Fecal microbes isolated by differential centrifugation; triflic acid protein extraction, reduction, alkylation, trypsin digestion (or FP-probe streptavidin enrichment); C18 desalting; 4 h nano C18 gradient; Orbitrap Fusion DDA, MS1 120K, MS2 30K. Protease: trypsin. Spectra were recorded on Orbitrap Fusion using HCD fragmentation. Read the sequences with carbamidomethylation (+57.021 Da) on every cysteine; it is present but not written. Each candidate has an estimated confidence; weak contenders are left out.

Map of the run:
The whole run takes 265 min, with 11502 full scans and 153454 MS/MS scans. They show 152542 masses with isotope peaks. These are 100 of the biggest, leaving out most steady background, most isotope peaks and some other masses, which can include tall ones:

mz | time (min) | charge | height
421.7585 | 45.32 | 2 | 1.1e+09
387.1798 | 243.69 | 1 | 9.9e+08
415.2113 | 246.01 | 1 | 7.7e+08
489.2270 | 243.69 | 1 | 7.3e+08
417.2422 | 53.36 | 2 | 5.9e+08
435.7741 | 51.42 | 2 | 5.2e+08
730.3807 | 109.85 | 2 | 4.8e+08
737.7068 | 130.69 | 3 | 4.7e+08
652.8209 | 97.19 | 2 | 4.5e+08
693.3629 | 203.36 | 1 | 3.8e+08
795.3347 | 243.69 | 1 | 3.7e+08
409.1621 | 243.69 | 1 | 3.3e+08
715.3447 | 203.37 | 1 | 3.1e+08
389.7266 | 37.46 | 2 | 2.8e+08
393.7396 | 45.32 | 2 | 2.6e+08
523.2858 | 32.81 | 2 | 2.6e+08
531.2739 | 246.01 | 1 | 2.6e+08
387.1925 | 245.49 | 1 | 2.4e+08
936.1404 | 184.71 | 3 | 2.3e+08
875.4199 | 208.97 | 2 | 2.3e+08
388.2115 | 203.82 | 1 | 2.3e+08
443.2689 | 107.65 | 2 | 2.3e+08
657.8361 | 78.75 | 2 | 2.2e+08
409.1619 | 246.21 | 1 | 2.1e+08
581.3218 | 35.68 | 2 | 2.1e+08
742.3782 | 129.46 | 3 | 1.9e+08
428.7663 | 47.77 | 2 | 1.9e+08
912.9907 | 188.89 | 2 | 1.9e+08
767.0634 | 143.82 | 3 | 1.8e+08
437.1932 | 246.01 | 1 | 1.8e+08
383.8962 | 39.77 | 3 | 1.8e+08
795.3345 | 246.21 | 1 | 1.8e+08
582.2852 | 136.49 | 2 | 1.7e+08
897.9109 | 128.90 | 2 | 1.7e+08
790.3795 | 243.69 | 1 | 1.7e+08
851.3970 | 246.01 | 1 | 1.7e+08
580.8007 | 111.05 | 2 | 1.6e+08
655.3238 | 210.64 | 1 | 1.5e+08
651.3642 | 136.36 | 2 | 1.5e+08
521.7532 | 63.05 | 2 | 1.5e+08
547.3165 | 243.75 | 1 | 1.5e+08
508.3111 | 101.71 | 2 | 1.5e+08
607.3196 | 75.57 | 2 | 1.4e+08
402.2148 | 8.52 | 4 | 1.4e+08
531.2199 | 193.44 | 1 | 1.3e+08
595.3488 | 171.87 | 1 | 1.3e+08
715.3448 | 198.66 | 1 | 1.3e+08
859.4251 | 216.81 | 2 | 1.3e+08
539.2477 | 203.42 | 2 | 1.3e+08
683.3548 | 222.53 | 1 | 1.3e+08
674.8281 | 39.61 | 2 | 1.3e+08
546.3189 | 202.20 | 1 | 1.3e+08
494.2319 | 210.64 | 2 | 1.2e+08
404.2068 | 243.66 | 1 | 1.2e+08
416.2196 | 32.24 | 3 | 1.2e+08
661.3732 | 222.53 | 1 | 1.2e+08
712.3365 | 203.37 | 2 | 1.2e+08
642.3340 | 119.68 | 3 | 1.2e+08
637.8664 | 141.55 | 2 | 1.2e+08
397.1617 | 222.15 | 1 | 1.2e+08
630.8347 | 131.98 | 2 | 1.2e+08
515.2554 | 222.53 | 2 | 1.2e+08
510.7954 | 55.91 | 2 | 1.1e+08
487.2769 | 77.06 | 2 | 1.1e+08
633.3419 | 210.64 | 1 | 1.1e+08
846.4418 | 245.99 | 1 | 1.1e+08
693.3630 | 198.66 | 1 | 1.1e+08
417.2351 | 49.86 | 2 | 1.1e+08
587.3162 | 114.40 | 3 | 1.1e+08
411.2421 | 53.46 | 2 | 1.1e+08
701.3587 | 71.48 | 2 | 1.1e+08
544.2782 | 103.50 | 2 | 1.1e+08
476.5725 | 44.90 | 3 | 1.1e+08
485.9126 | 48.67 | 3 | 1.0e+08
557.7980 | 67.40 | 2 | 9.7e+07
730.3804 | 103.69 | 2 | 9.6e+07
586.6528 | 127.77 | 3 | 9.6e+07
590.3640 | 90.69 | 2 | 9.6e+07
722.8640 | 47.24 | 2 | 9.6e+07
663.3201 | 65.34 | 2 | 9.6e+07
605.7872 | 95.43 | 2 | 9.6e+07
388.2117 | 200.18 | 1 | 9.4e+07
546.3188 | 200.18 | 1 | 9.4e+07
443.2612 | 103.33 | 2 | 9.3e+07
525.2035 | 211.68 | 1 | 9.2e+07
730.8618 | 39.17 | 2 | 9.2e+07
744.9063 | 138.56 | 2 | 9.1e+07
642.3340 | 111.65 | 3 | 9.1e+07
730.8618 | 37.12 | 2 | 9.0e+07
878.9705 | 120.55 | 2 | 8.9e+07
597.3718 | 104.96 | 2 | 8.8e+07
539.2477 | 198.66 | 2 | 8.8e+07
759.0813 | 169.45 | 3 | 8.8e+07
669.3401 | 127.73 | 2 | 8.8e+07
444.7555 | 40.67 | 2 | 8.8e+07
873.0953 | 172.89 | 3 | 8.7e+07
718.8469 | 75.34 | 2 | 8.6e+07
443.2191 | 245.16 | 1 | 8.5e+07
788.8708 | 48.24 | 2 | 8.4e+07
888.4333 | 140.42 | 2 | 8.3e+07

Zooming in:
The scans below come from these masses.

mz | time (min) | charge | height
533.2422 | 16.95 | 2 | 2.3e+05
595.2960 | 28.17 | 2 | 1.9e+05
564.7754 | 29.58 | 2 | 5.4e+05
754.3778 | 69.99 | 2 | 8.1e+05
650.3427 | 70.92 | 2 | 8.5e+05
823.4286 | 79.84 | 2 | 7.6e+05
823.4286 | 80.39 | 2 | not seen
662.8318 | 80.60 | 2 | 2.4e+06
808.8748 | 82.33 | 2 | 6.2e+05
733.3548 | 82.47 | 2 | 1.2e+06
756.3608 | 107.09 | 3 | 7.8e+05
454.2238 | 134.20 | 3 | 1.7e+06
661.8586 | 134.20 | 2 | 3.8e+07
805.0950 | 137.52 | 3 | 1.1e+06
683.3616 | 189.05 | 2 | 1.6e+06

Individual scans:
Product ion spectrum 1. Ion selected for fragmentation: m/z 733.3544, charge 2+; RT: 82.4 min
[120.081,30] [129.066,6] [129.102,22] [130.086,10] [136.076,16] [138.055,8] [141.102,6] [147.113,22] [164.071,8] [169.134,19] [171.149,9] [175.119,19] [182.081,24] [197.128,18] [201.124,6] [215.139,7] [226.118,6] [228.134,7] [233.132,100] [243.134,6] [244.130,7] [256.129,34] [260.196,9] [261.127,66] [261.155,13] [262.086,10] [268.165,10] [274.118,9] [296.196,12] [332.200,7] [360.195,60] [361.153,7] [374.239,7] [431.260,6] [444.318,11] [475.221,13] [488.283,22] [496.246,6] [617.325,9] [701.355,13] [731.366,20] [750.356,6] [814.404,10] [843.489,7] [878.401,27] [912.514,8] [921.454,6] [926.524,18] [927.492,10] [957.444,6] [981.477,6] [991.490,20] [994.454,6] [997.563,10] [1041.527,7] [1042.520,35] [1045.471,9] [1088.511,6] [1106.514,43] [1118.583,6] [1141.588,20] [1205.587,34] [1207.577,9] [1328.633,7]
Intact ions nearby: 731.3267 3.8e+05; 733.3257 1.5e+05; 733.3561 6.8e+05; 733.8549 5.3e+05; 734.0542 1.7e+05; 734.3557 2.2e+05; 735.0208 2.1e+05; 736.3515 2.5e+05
Fragment matches: 147.113 = y(1)+ +K; 261.155 = y(2)+ +N; 374.239 = y(3)+ +L; 431.260 = y(4)+ +G; 488.283 = y(5)+ +G; 617.325 = y(6)+ +E; 731.366 = y(7)+ +N; 878.401 = y(8)+ +M(ox); 991.490 = y(9)+ +L; 496.246 = y(9)++; 1106.514 = y(10)+ +D; 1205.587 = y(11)+ +V; 261.127 = b(2)+ +M(ox)L; 360.195 = b(3)+ +V; 475.221 = b(4)+ +D; 129.102 = y(1)-H2O+; 130.086 = y(1)-NH3+; 244.130 = y(2)-NH3+; 814.404 = y(8)-CH4SO+; 927.492 = y(9)-CH4SO+; 1042.520 = y(10)-CH4SO+; 1088.511 = y(10)-H2O+; 1141.588 = y(11)-CH4SO+; 197.128 = b(2)-CH4SO+; 296.196 = b(3)-CH4SO+; 233.132 = a(2)+; 332.200 = a(3)+; 701.355 = prec-CH4SO++; 228.134 = internal LN; 262.086 = internal M(ox)N
Assignment: M(ox)LVDLM(ox)NEGGLNK, probability 0.99

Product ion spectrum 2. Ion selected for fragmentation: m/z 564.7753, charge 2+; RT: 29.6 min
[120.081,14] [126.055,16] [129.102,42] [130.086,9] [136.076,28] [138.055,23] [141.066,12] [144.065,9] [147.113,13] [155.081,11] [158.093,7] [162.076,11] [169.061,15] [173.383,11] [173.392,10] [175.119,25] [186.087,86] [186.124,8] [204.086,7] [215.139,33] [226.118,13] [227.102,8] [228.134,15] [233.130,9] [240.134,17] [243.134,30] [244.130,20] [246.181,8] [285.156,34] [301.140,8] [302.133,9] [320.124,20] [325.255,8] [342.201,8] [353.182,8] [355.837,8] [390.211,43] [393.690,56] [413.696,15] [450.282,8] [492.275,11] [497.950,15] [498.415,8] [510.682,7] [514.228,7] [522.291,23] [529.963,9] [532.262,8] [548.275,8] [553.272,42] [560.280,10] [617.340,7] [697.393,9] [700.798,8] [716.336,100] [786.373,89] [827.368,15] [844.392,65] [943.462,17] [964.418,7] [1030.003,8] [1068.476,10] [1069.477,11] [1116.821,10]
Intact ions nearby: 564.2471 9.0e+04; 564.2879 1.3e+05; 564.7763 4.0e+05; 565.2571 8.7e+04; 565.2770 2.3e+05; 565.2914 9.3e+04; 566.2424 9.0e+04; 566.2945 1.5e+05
Fragment matches: 175.119 = y(1)+ +R; 390.211 = y(4)+ +GTG; 553.272 = y(5)+ +Y; 716.336 = y(6)+ +Y; 844.392 = y(7)+ +Q; 943.462 = y(8)+ +V; 186.087 = b(2)+ +AN; 285.156 = b(3)+ +V; 827.368 = y(7)-NH3+; 413.696 = y(7)-H2O++; 169.061 = b(2)-NH3+; 158.093 = a(2)+; 136.076 = imm(Y)
Assignment: ANVQYYGTGR, probability 0.99

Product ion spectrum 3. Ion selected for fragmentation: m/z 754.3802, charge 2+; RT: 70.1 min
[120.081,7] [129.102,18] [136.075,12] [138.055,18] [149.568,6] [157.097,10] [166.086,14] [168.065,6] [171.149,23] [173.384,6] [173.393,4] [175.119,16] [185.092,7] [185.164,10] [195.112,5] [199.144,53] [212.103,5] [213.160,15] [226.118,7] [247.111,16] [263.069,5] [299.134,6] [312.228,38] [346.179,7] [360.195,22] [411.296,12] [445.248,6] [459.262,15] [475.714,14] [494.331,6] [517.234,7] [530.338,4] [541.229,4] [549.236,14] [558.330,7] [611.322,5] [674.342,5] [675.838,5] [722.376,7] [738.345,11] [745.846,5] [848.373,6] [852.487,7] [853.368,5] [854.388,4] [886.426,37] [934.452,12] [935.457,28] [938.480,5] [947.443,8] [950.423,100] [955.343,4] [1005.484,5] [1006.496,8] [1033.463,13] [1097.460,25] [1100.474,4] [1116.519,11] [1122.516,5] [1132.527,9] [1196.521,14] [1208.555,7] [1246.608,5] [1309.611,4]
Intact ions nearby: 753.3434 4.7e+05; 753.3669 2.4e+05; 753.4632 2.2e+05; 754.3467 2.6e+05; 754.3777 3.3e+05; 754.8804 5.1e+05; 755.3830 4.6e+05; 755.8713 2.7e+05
Fragment matches: 175.119 = y(1)+ +R; 738.345 = y(6)+; 853.368 = y(7)+ +D; 950.423 = y(8)+ +P; 475.714 = y(8)++; 1097.460 = y(9)+ +M(ox); 549.236 = y(9)++; 1196.521 = y(10)+ +V; 1309.611 = y(11)+ +I; 199.144 = b(2)+ +VV; 312.228 = b(3)+ +I; 411.296 = b(4)+ +V; 558.330 = b(5)+ +M(ox); 674.342 = y(6)-CH4SO+; 886.426 = y(8)-CH4SO+; 1033.463 = y(9)-CH4SO+; 517.234 = y(9)-CH4SO++; 1132.527 = y(10)-CH4SO+; 494.331 = b(5)-CH4SO+; 171.149 = a(2)+; 530.338 = a(5)+; 722.376 = prec-CH4SO++; 185.164 = internal VI-CO; 213.160 = internal VI; 247.111 = internal VM(ox); 360.195 = internal IVM(ox); 459.262 = internal VIVM(ox)
Assignment: VVIVM(ox)PDTM(ox)SVER, probability 0.99

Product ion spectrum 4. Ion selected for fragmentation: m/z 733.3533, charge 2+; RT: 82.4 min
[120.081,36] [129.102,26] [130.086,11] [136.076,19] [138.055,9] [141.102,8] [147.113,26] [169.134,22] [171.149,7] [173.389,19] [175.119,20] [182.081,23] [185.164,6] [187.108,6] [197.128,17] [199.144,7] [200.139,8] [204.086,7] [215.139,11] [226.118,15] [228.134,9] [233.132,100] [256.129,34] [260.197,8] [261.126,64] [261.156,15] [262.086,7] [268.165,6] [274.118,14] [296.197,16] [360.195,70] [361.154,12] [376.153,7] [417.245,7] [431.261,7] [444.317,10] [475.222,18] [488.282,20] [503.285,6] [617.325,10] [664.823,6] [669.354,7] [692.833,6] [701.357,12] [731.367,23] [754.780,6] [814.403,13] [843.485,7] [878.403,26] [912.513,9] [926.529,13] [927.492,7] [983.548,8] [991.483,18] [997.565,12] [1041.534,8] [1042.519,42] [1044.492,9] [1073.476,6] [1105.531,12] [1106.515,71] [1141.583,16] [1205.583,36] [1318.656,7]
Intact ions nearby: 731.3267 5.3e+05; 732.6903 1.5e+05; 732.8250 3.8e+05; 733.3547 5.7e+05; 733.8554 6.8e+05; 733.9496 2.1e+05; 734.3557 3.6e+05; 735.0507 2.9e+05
The same precursor as scan 1 and at about the same time. The peaks in common include that scan's y(4)+, y(5)+, y(6)+, y(7)+, y(8)+, y(9)+, y(10)+ and y(11)+.
Fragment matches: 147.113 = y(1)+ +K; 261.156 = y(2)+ +N; 431.261 = y(4)+ +GL; 488.282 = y(5)+ +G; 617.325 = y(6)+ +E; 731.367 = y(7)+ +N; 878.403 = y(8)+ +M(ox); 991.483 = y(9)+ +L; 1106.515 = y(10)+ +D; 1205.583 = y(11)+ +V; 1318.656 = y(12)+ +L; 261.126 = b(2)+ +M(ox)L; 360.195 = b(3)+ +V; 475.222 = b(4)+ +D; 129.102 = y(1)-H2O+; 130.086 = y(1)-NH3+; 814.403 = y(8)-CH4SO+; 927.492 = y(9)-CH4SO+; 1042.519 = y(10)-CH4SO+; 1141.583 = y(11)-CH4SO+; 197.128 = b(2)-CH4SO+; 296.197 = b(3)-CH4SO+; 233.132 = a(2)+; 701.357 = prec-CH4SO++; 200.139 = internal LN-CO; 228.134 = internal LN; 262.086 = internal M(ox)N; 376.153 = internal DLM(ox)
Assignment: M(ox)LVDLM(ox)NEGGLNK, probability 0.99

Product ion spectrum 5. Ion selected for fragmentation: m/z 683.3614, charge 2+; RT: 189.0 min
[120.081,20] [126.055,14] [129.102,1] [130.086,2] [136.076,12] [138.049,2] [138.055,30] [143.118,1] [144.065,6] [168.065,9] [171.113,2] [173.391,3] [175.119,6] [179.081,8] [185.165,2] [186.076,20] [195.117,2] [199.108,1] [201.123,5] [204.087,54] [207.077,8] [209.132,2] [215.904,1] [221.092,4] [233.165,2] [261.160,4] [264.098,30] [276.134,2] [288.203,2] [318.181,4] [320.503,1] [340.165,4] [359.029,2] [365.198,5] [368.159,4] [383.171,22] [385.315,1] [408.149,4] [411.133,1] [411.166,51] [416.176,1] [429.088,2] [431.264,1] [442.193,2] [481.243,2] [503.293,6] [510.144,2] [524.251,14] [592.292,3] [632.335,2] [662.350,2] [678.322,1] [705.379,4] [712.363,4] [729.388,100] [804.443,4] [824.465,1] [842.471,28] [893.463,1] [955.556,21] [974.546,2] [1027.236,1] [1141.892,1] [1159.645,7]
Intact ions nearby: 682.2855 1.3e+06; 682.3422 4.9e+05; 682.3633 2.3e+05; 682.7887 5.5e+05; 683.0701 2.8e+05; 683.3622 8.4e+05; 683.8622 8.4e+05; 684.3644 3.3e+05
Fragment matches: 175.119 = y(1)+ +R; 288.203 = y(2)+ +I; 503.293 = y(4)+ +SQ; 632.335 = y(5)+ +E; 729.388 = y(6)+ +P; 365.198 = y(6)++; 842.471 = y(7)+ +L; 955.556 = y(8)+ +L; 1159.645 = y(10)+ +GF; 207.077 = b(1)+ +(carb)-Y; 264.098 = b(2)+ +G; 411.166 = b(3)+ +F; 524.251 = b(4)+ +L; 712.363 = y(6)-NH3+; 824.465 = y(7)-H2O+; 179.081 = a(1)+; 383.171 = a(3)+; 233.165 = internal FL-CO; 261.160 = internal FL; 318.181 = internal GFL; 431.264 = internal GFLL; 442.193 = internal PESQ; 120.081 = imm(F); 136.076 = imm(Y)
Assignment: (carb)-YGFLLPESQIR, probability 0.90

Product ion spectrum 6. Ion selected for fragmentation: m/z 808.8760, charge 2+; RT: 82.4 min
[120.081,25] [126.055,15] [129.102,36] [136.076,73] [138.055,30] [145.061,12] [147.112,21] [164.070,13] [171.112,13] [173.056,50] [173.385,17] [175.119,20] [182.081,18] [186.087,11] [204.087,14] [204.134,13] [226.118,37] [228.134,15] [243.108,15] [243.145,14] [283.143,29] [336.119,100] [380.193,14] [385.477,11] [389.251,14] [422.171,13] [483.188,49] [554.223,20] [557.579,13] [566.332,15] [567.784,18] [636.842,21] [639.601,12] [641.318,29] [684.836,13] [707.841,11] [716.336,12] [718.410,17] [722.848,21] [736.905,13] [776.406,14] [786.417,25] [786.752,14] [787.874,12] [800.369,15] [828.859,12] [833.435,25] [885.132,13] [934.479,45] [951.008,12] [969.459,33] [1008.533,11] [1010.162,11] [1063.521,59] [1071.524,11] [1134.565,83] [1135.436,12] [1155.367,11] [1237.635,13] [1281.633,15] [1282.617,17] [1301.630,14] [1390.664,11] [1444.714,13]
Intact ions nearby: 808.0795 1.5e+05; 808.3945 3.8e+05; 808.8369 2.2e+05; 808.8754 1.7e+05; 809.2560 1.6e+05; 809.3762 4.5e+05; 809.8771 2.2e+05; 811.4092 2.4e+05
Fragment matches: 147.112 = y(1)+ +K; 389.251 = y(3)+ +NK; 718.410 = y(6)+ +ETV; 833.435 = y(7)+ +D; 934.479 = y(8)+ +T; 1063.521 = y(9)+ +E; 1134.565 = y(10)+ +A; 567.784 = y(10)++; 1281.633 = y(11)+ +F; 641.318 = y(11)++; 722.848 = y(12)++ +Y; 173.056 = b(1)+ +(carb)-E; 336.119 = b(2)+ +Y; 483.188 = b(3)+ +F; 554.223 = b(4)+ +A; 129.102 = y(1)-H2O+; 145.061 = a(1)+; 800.369 = prec-NH3++; 243.145 = internal NK; 120.081 = imm(F); 136.076 = imm(Y)
Assignment: (carb)-EYFAETDETVNKK, probability 0.90

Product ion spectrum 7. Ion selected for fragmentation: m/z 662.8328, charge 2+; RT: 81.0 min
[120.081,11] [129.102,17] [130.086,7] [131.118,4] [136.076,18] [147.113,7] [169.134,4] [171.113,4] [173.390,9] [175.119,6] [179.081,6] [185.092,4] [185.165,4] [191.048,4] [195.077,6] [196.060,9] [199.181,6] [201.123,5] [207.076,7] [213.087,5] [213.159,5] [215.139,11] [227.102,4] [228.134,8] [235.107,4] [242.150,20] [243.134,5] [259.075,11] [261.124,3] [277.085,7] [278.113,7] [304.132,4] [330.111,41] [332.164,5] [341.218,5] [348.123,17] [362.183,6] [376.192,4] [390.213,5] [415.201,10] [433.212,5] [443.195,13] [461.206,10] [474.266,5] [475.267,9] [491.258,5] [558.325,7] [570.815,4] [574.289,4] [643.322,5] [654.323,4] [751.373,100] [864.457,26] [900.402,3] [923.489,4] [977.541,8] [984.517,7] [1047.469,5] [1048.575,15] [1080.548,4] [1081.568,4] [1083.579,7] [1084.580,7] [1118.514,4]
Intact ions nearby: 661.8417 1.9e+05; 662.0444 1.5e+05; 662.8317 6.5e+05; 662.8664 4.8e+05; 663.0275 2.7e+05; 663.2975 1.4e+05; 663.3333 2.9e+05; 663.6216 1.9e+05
Fragment matches: 175.119 = y(1)+ +R; 491.258 = y(5)+; 654.323 = y(6)+ +Y; 751.373 = y(7)+ +P; 376.192 = y(7)++; 864.457 = y(8)+ +L; 977.541 = y(9)+ +L; 1048.575 = y(10)+ +A; 277.085 = b(2)+ +EM(ox); 348.123 = b(3)+ +A; 461.206 = b(4)+ +L; 574.289 = b(5)+ +L; 213.087 = b(2)-CH4SO+; 259.075 = b(2)-H2O+; 330.111 = b(3)-H2O+; 443.195 = b(4)-H2O+; 433.212 = a(4)+; 235.107 = internal YA; 261.124 = internal PY; 332.164 = internal M(ox)AL; 136.076 = imm(Y)
Assignment: EM(ox)ALLPYATSGR, probability 0.99

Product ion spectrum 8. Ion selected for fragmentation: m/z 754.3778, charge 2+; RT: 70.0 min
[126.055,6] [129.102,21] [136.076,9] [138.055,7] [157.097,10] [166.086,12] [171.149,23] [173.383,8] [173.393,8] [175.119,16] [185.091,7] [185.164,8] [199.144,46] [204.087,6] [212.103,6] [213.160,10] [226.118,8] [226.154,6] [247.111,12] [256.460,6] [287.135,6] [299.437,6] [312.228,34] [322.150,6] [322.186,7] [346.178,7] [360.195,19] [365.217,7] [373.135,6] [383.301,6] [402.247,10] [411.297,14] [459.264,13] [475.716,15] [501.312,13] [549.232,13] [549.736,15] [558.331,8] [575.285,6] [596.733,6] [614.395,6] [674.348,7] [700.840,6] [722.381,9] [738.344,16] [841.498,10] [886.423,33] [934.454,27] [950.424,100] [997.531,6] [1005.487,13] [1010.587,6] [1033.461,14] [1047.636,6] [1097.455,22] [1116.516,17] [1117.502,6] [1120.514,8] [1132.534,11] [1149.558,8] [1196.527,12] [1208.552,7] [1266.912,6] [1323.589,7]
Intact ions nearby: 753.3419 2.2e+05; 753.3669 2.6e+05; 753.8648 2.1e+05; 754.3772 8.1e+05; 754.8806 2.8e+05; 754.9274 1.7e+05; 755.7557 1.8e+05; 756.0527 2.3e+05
The same precursor as scan 3 and at about the same time. Shared peaks include that scan's b(5)+, y(1)+, y(6)+, y(8)+, y(8)++, y(9)+, y(9)++ and y(10)+.
Fragment matches: 175.119 = y(1)+ +R; 738.344 = y(6)+; 950.424 = y(8)+ +PD; 475.716 = y(8)++; 1097.455 = y(9)+ +M(ox); 549.232 = y(9)++; 1196.527 = y(10)+ +V; 199.144 = b(2)+ +VV; 312.228 = b(3)+ +I; 411.297 = b(4)+ +V; 558.331 = b(5)+ +M(ox); 287.135 = y(2)-NH3+; 674.348 = y(6)-CH4SO+; 886.423 = y(8)-CH4SO+; 1033.461 = y(9)-CH4SO+; 1132.534 = y(10)-CH4SO+; 171.149 = a(2)+; 383.301 = a(4)+; 722.381 = prec-CH4SO++; 360.195 = internal IVM(ox); 459.264 = internal VIVM(ox); 549.736 = y(9)++ iso1
Assignment: VVIVM(ox)PDTM(ox)SVER, probability 0.99

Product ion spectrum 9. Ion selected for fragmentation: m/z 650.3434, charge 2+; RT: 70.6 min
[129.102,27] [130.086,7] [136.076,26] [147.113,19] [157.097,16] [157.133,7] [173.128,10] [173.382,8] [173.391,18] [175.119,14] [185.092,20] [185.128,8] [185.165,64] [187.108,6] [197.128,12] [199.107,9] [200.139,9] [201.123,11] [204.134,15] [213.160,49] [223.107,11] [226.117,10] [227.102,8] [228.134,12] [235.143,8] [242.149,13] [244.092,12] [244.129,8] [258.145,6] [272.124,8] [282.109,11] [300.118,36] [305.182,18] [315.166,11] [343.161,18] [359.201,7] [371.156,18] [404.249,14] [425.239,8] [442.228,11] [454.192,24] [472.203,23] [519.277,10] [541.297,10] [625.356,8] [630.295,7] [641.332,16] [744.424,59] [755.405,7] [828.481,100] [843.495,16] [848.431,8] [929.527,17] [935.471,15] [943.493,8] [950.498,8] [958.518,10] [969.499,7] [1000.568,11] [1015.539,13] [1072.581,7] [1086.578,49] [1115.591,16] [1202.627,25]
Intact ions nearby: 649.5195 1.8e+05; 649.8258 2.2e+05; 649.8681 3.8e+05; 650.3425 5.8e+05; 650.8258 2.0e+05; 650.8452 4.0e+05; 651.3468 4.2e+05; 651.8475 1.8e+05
Fragment matches: 147.113 = y(1)+ +K; 204.134 = y(2)+ +G; 305.182 = y(3)+ +T; 404.249 = y(4)+ +V; 519.277 = y(5)+ +D; 828.481 = y(8)+ +PVL; 929.527 = y(9)+ +T; 1000.568 = y(10)+ +A; 1115.591 = y(11)+ +D; 1202.627 = y(12)+ +S; 185.092 = b(2)+ +PS; 300.118 = b(3)+ +D; 371.156 = b(4)+ +A; 472.203 = b(5)+ +T; 129.102 = y(1)-H2O+; 130.086 = y(1)-NH3+; 187.108 = y(2)-NH3+; 282.109 = b(3)-H2O+; 454.192 = b(5)-H2O+; 157.097 = a(2)+; 272.124 = a(3)+; 343.161 = a(4)+; 641.332 = prec-H2O++; 258.145 = internal VTG; 425.239 = internal PVLD; 625.356 = internal PVLDVT
Assignment: PSDATPVLDVTGK, probability 0.99

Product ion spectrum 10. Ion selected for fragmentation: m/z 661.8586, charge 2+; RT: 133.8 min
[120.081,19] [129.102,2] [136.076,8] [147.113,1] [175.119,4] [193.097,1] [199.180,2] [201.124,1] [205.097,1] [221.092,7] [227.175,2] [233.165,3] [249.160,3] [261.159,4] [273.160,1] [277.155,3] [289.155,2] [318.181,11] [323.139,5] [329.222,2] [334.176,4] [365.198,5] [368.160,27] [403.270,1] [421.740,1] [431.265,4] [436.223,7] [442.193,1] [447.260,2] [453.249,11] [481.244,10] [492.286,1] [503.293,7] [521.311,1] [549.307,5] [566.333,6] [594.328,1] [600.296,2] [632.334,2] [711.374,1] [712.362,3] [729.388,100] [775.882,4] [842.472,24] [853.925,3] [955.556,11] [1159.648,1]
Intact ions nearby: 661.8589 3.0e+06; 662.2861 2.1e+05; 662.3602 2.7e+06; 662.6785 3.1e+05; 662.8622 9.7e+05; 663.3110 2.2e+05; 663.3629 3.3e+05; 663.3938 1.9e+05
Relative to scan 5, this peptide measures about 43.01 Da lighter. Shared peaks include that scan's y(1)+, y(4)+, y(5)+, y(6)+, y(6)++, y(7)+, y(8)+ and y(10)+. Moved by the same mass: scan 5's b(2)+ to 221.092, b(3)+ to 368.160, b(4)+ to 481.244.
Fragment matches: 175.119 = y(1)+ +R; 503.293 = y(4)+ +SQI; 632.334 = y(5)+ +E; 729.388 = y(6)+ +P; 365.198 = y(6)++; 842.472 = y(7)+ +L; 421.740 = y(7)++; 955.556 = y(8)+ +L; 1159.648 = y(10)+ +GF; 221.092 = b(2)+ +YG; 368.160 = b(3)+ +F; 481.244 = b(4)+ +L; 594.328 = b(5)+ +L; 711.374 = y(6)-H2O+; 712.362 = y(6)-NH3+; 193.097 = a(2)+; 453.249 = a(4)+; 566.333 = a(5)+; 199.180 = internal LL-CO; 205.097 = internal GF; 227.175 = internal LL; 233.165 = internal FL-CO; 261.159 = internal FL; 318.181 = internal GFL; 431.265 = internal GFLL; 442.193 = internal PESQ; 120.081 = imm(F); 136.076 = imm(Y)
Assignment: YGFLLPESQIR, probability 0.99

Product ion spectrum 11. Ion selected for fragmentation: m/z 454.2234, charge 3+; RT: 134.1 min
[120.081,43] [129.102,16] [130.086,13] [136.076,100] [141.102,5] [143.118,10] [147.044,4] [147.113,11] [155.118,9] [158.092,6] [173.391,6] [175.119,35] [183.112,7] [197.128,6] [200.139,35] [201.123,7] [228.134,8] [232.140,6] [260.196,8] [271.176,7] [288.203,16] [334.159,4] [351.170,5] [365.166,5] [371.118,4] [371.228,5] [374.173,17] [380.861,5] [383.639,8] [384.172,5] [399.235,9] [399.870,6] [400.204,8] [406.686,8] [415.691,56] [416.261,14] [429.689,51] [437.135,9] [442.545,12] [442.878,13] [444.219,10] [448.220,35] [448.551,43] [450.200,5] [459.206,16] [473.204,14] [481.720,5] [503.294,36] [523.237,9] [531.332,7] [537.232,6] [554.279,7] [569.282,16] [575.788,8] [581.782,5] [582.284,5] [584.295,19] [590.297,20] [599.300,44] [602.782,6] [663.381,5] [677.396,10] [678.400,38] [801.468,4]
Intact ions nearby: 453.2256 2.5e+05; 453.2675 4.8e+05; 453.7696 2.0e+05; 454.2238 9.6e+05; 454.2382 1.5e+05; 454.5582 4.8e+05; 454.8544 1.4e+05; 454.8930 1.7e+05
Against scan 10, this peptide measures about 37.95 Da heavier. Shared peaks include that scan's y(1)+ and y(4)+. Shifted by that mass, divided by the ion's charge: that scan's y(6)++ to 384.172.
Fragment matches: 175.119 = y(1)+ +R; 288.203 = y(2)+ +I; 416.261 = y(3)+ +Q; 503.294 = y(4)+ +S; 384.172 = y(6)++ +PE(ca); 380.861 = y(9)+++ +FLL; 599.300 = y(10)++ +G; 399.870 = y(10)+++; 158.092 = y(1)-NH3+; 271.176 = y(2)-NH3+; 399.235 = y(3)-NH3+; 590.297 = y(10)-H2O++; 448.220 = prec-H2O+++; 448.551 = prec-NH3+++; 120.081 = imm(F); 136.076 = imm(Y); 400.204 = y(10)+++ iso1
Assignment: YGFLLPESQIR and a calcium ion in place of two protons (+37.947 Da), position not fixed by the fragments, probability 0.90

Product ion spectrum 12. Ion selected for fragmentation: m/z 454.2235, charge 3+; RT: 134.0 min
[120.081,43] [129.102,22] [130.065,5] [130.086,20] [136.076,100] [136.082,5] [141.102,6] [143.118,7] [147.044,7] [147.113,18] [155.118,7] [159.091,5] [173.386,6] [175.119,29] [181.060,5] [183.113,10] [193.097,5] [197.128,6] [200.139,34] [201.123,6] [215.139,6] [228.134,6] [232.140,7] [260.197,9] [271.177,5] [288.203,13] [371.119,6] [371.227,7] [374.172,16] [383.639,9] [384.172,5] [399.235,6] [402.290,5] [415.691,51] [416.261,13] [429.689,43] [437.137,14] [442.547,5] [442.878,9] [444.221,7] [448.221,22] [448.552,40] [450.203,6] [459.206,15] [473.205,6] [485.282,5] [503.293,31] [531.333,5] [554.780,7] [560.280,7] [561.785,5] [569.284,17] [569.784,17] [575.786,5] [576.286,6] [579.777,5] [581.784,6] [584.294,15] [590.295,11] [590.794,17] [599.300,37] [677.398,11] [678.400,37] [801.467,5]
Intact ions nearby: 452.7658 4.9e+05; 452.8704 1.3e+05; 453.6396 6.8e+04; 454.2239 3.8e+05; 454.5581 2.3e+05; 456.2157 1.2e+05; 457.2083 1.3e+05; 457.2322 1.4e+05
The same precursor as scan 11 and at about the same time. The peaks in common include that scan's y(1)+, y(2)+, y(3)+, y(4)+, y(6)++ and y(10)++.
Fragment matches: 175.119 = y(1)+ +R; 288.203 = y(2)+ +I; 416.261 = y(3)+ +Q; 503.293 = y(4)+ +S; 384.172 = y(6)++ +PE(ca); 599.300 = y(10)++; 271.177 = y(2)-NH3+; 399.235 = y(3)-NH3+; 485.282 = y(4)-H2O+; 561.785 = y(9)-H2O++; 590.295 = y(10)-H2O++; 193.097 = a(2)+; 448.221 = prec-H2O+++; 448.552 = prec-NH3+++; 120.081 = imm(F); 136.076 = imm(Y)
Assignment: YGFLLPESQIR with a calcium ion in place of two protons (+37.947 Da); the site is not settled, probability 0.90

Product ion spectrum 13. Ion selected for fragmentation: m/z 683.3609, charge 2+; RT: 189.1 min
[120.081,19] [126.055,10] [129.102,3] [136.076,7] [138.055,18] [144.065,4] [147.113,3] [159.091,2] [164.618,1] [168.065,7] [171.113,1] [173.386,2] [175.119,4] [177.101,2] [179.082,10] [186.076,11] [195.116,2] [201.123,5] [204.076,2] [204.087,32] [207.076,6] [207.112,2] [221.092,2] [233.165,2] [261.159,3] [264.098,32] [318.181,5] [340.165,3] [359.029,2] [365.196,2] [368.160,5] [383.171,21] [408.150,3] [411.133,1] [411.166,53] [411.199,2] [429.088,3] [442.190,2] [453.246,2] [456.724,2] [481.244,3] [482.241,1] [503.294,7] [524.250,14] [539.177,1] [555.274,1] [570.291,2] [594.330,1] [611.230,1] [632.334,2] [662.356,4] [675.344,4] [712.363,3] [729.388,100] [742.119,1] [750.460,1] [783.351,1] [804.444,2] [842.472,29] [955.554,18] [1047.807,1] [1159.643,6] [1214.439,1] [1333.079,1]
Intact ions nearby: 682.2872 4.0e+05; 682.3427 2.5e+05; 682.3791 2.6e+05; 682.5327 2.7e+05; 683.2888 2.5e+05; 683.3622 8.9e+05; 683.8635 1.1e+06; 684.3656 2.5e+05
Same precursor as scan 5 and at about the same time. Shared peaks include scan 5's y(1)+, y(4)+, y(5)+, y(6)+, y(6)++, y(7)+, y(8)+ and y(10)+.
Fragment matches: 175.119 = y(1)+ +R; 503.294 = y(4)+ +SQI; 632.334 = y(5)+ +E; 729.388 = y(6)+ +P; 365.196 = y(6)++; 842.472 = y(7)+ +L; 955.554 = y(8)+ +L; 1159.643 = y(10)+ +GF; 207.076 = b(1)+ +(carb)-Y; 264.098 = b(2)+ +G; 411.166 = b(3)+ +F; 524.250 = b(4)+ +L; 712.363 = y(6)-NH3+; 179.082 = a(1)+; 383.171 = a(3)+; 233.165 = internal FL-CO; 261.159 = internal FL; 318.181 = internal GFL; 442.190 = internal PESQ; 555.274 = internal PESQI; 120.081 = imm(F); 136.076 = imm(Y)
Assignment: (carb)-YGFLLPESQIR, probability 0.90

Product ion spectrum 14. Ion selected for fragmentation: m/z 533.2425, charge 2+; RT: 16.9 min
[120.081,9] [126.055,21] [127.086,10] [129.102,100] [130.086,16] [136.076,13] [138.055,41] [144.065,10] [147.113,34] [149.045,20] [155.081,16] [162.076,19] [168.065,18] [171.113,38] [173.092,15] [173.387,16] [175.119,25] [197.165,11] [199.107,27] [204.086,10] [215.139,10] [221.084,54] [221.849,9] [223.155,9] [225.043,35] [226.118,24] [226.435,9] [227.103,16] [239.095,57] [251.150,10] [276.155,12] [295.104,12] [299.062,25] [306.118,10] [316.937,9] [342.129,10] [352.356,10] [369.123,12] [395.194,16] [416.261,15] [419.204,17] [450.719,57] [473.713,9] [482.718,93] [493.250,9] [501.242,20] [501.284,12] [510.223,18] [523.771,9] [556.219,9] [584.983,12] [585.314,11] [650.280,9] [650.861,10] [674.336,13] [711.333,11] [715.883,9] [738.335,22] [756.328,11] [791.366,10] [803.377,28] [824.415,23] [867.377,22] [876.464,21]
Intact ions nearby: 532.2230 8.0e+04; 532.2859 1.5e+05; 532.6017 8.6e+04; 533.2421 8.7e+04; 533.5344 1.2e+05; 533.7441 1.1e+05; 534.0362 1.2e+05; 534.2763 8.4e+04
Fragment matches: 147.113 = y(1)+ +K; 395.194 = y(3)+ +TM(ox); 510.223 = y(4)+ +D; 738.335 = y(6)+ +DL; 867.377 = y(7)+ +E; 482.718 = y(8)++ +P; 199.107 = b(2)+ +TP; 129.102 = y(1)-H2O+; 130.086 = y(1)-NH3+; 674.336 = y(6)-CH4SO+; 803.377 = y(7)-CH4SO+; 450.719 = y(8)-CH4SO++; 473.713 = y(8)-H2O++; 171.113 = a(2)+; 501.242 = prec-CH4SO++; 342.129 = internal PED
Assignment: TPEDLDTM(ox)K, probability 0.90

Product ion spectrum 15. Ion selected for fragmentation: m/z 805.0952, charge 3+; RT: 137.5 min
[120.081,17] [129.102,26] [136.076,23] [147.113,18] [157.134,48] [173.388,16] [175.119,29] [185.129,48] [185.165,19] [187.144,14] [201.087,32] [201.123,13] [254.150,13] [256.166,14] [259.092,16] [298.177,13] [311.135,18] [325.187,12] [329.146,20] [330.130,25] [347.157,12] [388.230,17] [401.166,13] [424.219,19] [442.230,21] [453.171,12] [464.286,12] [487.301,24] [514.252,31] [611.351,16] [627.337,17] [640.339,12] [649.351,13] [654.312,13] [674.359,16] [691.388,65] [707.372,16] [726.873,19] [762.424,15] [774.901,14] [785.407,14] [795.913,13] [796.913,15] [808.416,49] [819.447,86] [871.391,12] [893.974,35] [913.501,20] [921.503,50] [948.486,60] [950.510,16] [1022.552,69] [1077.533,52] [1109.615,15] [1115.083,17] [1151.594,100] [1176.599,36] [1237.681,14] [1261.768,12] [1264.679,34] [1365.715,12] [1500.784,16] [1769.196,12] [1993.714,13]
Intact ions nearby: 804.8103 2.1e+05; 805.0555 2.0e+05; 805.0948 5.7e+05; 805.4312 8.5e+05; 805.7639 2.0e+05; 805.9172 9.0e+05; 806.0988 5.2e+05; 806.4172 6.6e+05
Fragment matches: 175.119 = y(1)+ +R; 388.230 = y(3)+ +VN; 487.301 = y(4)+ +V; 691.388 = y(6)+ +GF; 762.424 = y(7)+ +A; 819.447 = y(8)+ +G; 948.486 = y(9)+ +E; 1077.533 = y(10)+ +E; 1176.599 = y(11)+ +V; 1500.784 = y(14)+ +PVQ; 893.974 = y(17)++ +GKT; 950.510 = y(18)++ +I; 1115.083 = y(21)++ +AEE; 185.129 = b(2)+ +AI; 256.166 = b(3)+ +A; 514.252 = b(5)+ +EE; 627.337 = b(6)+ +I; 913.501 = b(9)+ +GKT; 1109.615 = b(11)+ +PV; 1237.681 = b(12)+ +Q; 674.359 = y(6)-NH3+; 157.134 = a(2)+; 201.087 = internal AE; 259.092 = internal EE; 298.177 = internal TPV; 325.187 = internal PVQ; 330.130 = internal AEE; 120.081 = imm(F)
Assignment: AIAEEIGKTPVQVEEGAGFVVNR, probability 0.99
Probable second peptide in the scan: SGTTLETLTNEAFVK/2 at m/z 805.92, with 147.113 = y(1)+; 347.157 = b(4)+; 464.286 = y(4)+; 707.372 = y(6)+; 808.416 = y(7)+; 921.503 = y(8)+; 1022.552 = y(9)+; 1151.594 = y(10)+; 1264.679 = y(11)+

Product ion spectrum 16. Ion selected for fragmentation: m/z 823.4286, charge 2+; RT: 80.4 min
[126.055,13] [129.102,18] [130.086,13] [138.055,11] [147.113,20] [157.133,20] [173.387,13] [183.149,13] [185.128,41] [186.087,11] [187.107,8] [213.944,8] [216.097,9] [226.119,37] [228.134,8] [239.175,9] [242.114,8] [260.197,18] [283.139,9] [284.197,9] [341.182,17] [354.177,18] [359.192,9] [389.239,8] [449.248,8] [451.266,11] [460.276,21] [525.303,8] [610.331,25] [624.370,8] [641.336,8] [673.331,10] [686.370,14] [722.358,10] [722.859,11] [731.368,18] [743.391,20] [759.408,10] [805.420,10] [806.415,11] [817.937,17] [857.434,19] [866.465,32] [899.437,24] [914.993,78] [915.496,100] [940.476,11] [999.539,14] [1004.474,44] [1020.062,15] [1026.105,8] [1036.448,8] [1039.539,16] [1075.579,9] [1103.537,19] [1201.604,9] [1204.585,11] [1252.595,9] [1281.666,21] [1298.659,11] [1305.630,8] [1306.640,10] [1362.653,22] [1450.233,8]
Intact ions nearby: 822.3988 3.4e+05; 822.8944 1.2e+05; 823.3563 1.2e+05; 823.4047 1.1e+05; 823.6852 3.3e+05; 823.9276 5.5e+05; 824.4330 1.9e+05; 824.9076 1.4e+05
Fragment matches: 147.113 = y(1)+ +K; 260.197 = y(2)+ +I; 389.239 = y(3)+ +E; 460.276 = y(4)+ +A; 686.370 = y(6)+ +PE; 743.391 = y(7)+ +G; 857.434 = y(8)+ +N; 1004.474 = y(9)+ +M(ox); 1103.537 = y(10)+ +V; 1204.585 = y(11)+ +T; 1305.630 = y(12)+ +T; 1362.653 = y(13)+ +G; 731.368 = y(14)++ +V; 185.128 = b(2)+ +LA; 284.197 = b(3)+ +V; 129.102 = y(1)-H2O+; 130.086 = y(1)-NH3+; 940.476 = y(9)-CH4SO+; 1039.539 = y(10)-CH4SO+; 1298.659 = y(13)-CH4SO+; 722.358 = y(14)-H2O++; 722.859 = y(14)-NH3++; 525.303 = b(6)-H2O+; 624.370 = b(7)-H2O+; 157.133 = a(2)+; 228.134 = internal AVG; 359.192 = internal VGTT; 1306.640 = y(12)+ iso1
Assignment: LAVGTTVM(ox)NGPEAEIK, probability 0.99

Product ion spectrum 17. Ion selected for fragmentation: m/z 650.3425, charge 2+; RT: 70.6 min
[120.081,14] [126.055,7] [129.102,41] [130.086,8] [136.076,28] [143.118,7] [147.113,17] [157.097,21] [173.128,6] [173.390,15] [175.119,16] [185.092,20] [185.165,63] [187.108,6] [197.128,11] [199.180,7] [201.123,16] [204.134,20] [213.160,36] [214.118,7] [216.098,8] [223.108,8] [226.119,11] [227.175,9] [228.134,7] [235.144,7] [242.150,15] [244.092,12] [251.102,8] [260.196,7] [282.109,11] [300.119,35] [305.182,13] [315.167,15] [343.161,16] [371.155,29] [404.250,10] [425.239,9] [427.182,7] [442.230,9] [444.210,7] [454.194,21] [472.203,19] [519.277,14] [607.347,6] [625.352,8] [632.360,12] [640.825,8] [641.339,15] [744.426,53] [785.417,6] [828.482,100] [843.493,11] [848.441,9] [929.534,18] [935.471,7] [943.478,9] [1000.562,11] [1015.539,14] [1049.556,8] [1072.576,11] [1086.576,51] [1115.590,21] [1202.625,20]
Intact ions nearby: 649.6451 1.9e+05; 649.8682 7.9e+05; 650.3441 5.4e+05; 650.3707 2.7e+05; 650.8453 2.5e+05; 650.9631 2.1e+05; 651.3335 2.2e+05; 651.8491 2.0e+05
The same precursor as scan 9 and at about the same time. The peaks in common include scan 9's y(3)+, y(4)+, y(5)+, y(8)+, y(9)+, y(10)+, y(11)+ and y(12)+.
Fragment matches: 147.113 = y(1)+ +K; 204.134 = y(2)+ +G; 305.182 = y(3)+ +T; 404.250 = y(4)+ +V; 519.277 = y(5)+ +D; 632.360 = y(6)+ +L; 828.482 = y(8)+ +PV; 929.534 = y(9)+ +T; 1000.562 = y(10)+ +A; 1115.590 = y(11)+ +D; 1202.625 = y(12)+ +S; 185.092 = b(2)+ +PS; 300.119 = b(3)+ +D; 371.155 = b(4)+ +A; 472.203 = b(5)+ +T; 129.102 = y(1)-H2O+; 130.086 = y(1)-NH3+; 187.108 = y(2)-NH3+; 282.109 = b(3)-H2O+; 454.194 = b(5)-H2O+; 157.097 = a(2)+; 343.161 = a(4)+; 444.210 = a(5)+; 641.339 = prec-H2O++; 173.128 = internal VT-CO; 185.165 = internal VL-CO; 197.128 = internal PV; 201.123 = internal VT; 213.160 = internal VL; 425.239 = internal PVLD; 625.352 = internal PVLDVT
Assignment: PSDATPVLDVTGK, probability 0.99

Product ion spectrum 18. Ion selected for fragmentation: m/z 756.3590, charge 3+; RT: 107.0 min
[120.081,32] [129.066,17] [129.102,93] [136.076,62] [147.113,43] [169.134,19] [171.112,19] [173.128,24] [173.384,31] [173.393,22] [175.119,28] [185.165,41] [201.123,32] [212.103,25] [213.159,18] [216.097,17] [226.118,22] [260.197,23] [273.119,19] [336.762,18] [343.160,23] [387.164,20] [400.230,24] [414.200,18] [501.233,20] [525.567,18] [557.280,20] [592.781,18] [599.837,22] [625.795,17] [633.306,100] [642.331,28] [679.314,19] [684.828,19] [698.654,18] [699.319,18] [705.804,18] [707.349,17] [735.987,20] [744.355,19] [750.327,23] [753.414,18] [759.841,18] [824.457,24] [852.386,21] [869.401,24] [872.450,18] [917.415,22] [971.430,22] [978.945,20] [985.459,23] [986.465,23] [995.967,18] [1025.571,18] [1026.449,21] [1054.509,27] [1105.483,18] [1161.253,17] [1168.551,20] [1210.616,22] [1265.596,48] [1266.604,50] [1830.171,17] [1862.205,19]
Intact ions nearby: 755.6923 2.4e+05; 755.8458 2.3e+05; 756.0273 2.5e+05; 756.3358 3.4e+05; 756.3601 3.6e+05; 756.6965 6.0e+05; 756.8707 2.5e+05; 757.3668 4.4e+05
Fragment matches: 147.113 = y(1)+ +K; 260.197 = y(2)+ +I; 753.414 = y(6)+; 824.457 = y(7)+ +A; 1054.509 = y(9)+ +DD; 1168.551 = y(10)+ +N; 1265.596 = y(11)+ +P; 633.306 = y(11)++; 273.119 = b(3)+ +ASN; 501.233 = b(5)+ +EV; 129.102 = y(1)-H2O+; 985.459 = b(10)-NH3+; 343.160 = internal NEV; 414.200 = internal NEVA; 136.076 = imm(Y); 986.465 = b(10)-NH3+ iso1; 1266.604 = y(11)+ iso1
Assignment: ASNEVAESITPNDDATQYTIK, probability 0.90

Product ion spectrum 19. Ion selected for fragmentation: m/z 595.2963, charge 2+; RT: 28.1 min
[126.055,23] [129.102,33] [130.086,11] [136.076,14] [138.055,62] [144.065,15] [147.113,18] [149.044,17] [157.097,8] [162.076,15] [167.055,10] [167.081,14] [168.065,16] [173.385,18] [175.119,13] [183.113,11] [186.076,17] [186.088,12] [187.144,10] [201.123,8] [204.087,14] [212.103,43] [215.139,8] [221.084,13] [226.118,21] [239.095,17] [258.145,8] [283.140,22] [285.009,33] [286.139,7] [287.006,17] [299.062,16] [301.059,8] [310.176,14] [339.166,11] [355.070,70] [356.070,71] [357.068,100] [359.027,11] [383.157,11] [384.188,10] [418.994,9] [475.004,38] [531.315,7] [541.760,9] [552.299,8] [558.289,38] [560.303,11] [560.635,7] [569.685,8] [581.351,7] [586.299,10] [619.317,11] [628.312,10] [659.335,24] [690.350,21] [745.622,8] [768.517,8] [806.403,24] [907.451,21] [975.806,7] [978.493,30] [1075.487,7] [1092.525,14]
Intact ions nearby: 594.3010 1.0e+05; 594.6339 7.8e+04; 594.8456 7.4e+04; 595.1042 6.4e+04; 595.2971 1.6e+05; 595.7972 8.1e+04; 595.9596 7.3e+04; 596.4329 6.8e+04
Fragment matches: 147.113 = y(1)+ +K; 558.289 = y(6)+; 659.335 = y(7)+ +T; 806.403 = y(8)+ +F; 907.451 = y(9)+ +T; 978.493 = y(10)+ +A; 1092.525 = y(11)+ +N; 212.103 = b(2)+ +PN; 283.140 = b(3)+ +A; 384.188 = b(4)+ +T; 129.102 = y(1)-H2O+; 130.086 = y(1)-NH3+; 258.145 = y(2)-H2O+; 186.088 = internal AGG; 226.118 = internal PAG
Assignment: PNATFTPAGGEK, probability 0.99

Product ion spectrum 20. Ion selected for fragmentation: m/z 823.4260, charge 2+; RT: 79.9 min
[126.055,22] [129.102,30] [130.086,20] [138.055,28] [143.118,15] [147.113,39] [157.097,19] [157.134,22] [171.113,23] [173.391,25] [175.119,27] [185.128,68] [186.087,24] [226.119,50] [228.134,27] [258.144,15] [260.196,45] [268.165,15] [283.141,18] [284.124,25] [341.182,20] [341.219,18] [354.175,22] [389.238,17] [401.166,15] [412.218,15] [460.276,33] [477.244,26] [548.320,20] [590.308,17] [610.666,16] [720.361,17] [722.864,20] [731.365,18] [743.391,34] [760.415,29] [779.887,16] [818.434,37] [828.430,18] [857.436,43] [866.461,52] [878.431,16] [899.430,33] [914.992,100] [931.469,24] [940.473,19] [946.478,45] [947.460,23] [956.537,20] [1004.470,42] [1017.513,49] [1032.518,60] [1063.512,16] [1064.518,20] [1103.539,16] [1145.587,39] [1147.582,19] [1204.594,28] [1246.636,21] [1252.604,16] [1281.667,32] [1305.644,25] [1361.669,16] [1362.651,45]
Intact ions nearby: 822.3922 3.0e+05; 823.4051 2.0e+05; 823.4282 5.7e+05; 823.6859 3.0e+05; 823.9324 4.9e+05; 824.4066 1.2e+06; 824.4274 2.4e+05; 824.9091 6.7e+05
Same precursor as scan 16 and at about the same time. Shared peaks include scan 16's y(7)+, y(8)+, y(9)+, y(10)+, y(11)+, y(12)+, y(13)+ and y(14)++.
Fragment matches: 147.113 = y(1)+ +K; 260.196 = y(2)+ +I; 389.238 = y(3)+ +E; 460.276 = y(4)+ +A; 743.391 = y(7)+ +GPE; 857.436 = y(8)+ +N; 1004.470 = y(9)+ +M(ox); 1103.539 = y(10)+ +V; 1204.594 = y(11)+ +T; 1305.644 = y(12)+ +T; 1362.651 = y(13)+ +G; 731.365 = y(14)++ +V; 185.128 = b(2)+ +LA; 341.219 = b(4)+ +VG; 129.102 = y(1)-H2O+; 130.086 = y(1)-NH3+; 940.473 = y(9)-CH4SO+; 157.134 = a(2)+; 228.134 = internal AVG; 258.144 = internal VGT; 284.124 = internal GPE
Assignment: LAVGTTVM(ox)NGPEAEIK, probability 0.99

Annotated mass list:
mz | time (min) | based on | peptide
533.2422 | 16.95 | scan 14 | TPEDLDTM(ox)K
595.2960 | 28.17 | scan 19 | PNATFTPAGGEK
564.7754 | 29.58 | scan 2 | ANVQYYGTGR
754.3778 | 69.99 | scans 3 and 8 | VVIVM(ox)PDTM(ox)SVER
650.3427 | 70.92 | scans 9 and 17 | PSDATPVLDVTGK
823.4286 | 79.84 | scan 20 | LAVGTTVM(ox)NGPEAEIK
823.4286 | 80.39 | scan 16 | LAVGTTVM(ox)NGPEAEIK
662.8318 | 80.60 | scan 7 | EM(ox)ALLPYATSGR
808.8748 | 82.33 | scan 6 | (carb)-EYFAETDETVNKK
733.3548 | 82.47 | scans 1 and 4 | M(ox)LVDLM(ox)NEGGLNK
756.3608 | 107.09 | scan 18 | ASNEVAESITPNDDATQYTIK
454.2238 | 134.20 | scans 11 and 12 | YGFLLPESQIR with a calcium ion in place of two protons (+37.947 Da); the site is not settled
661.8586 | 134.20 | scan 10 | YGFLLPESQIR
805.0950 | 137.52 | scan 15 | AIAEEIGKTPVQVEEGAGFVVNR
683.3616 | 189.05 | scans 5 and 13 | (carb)-YGFLLPESQIR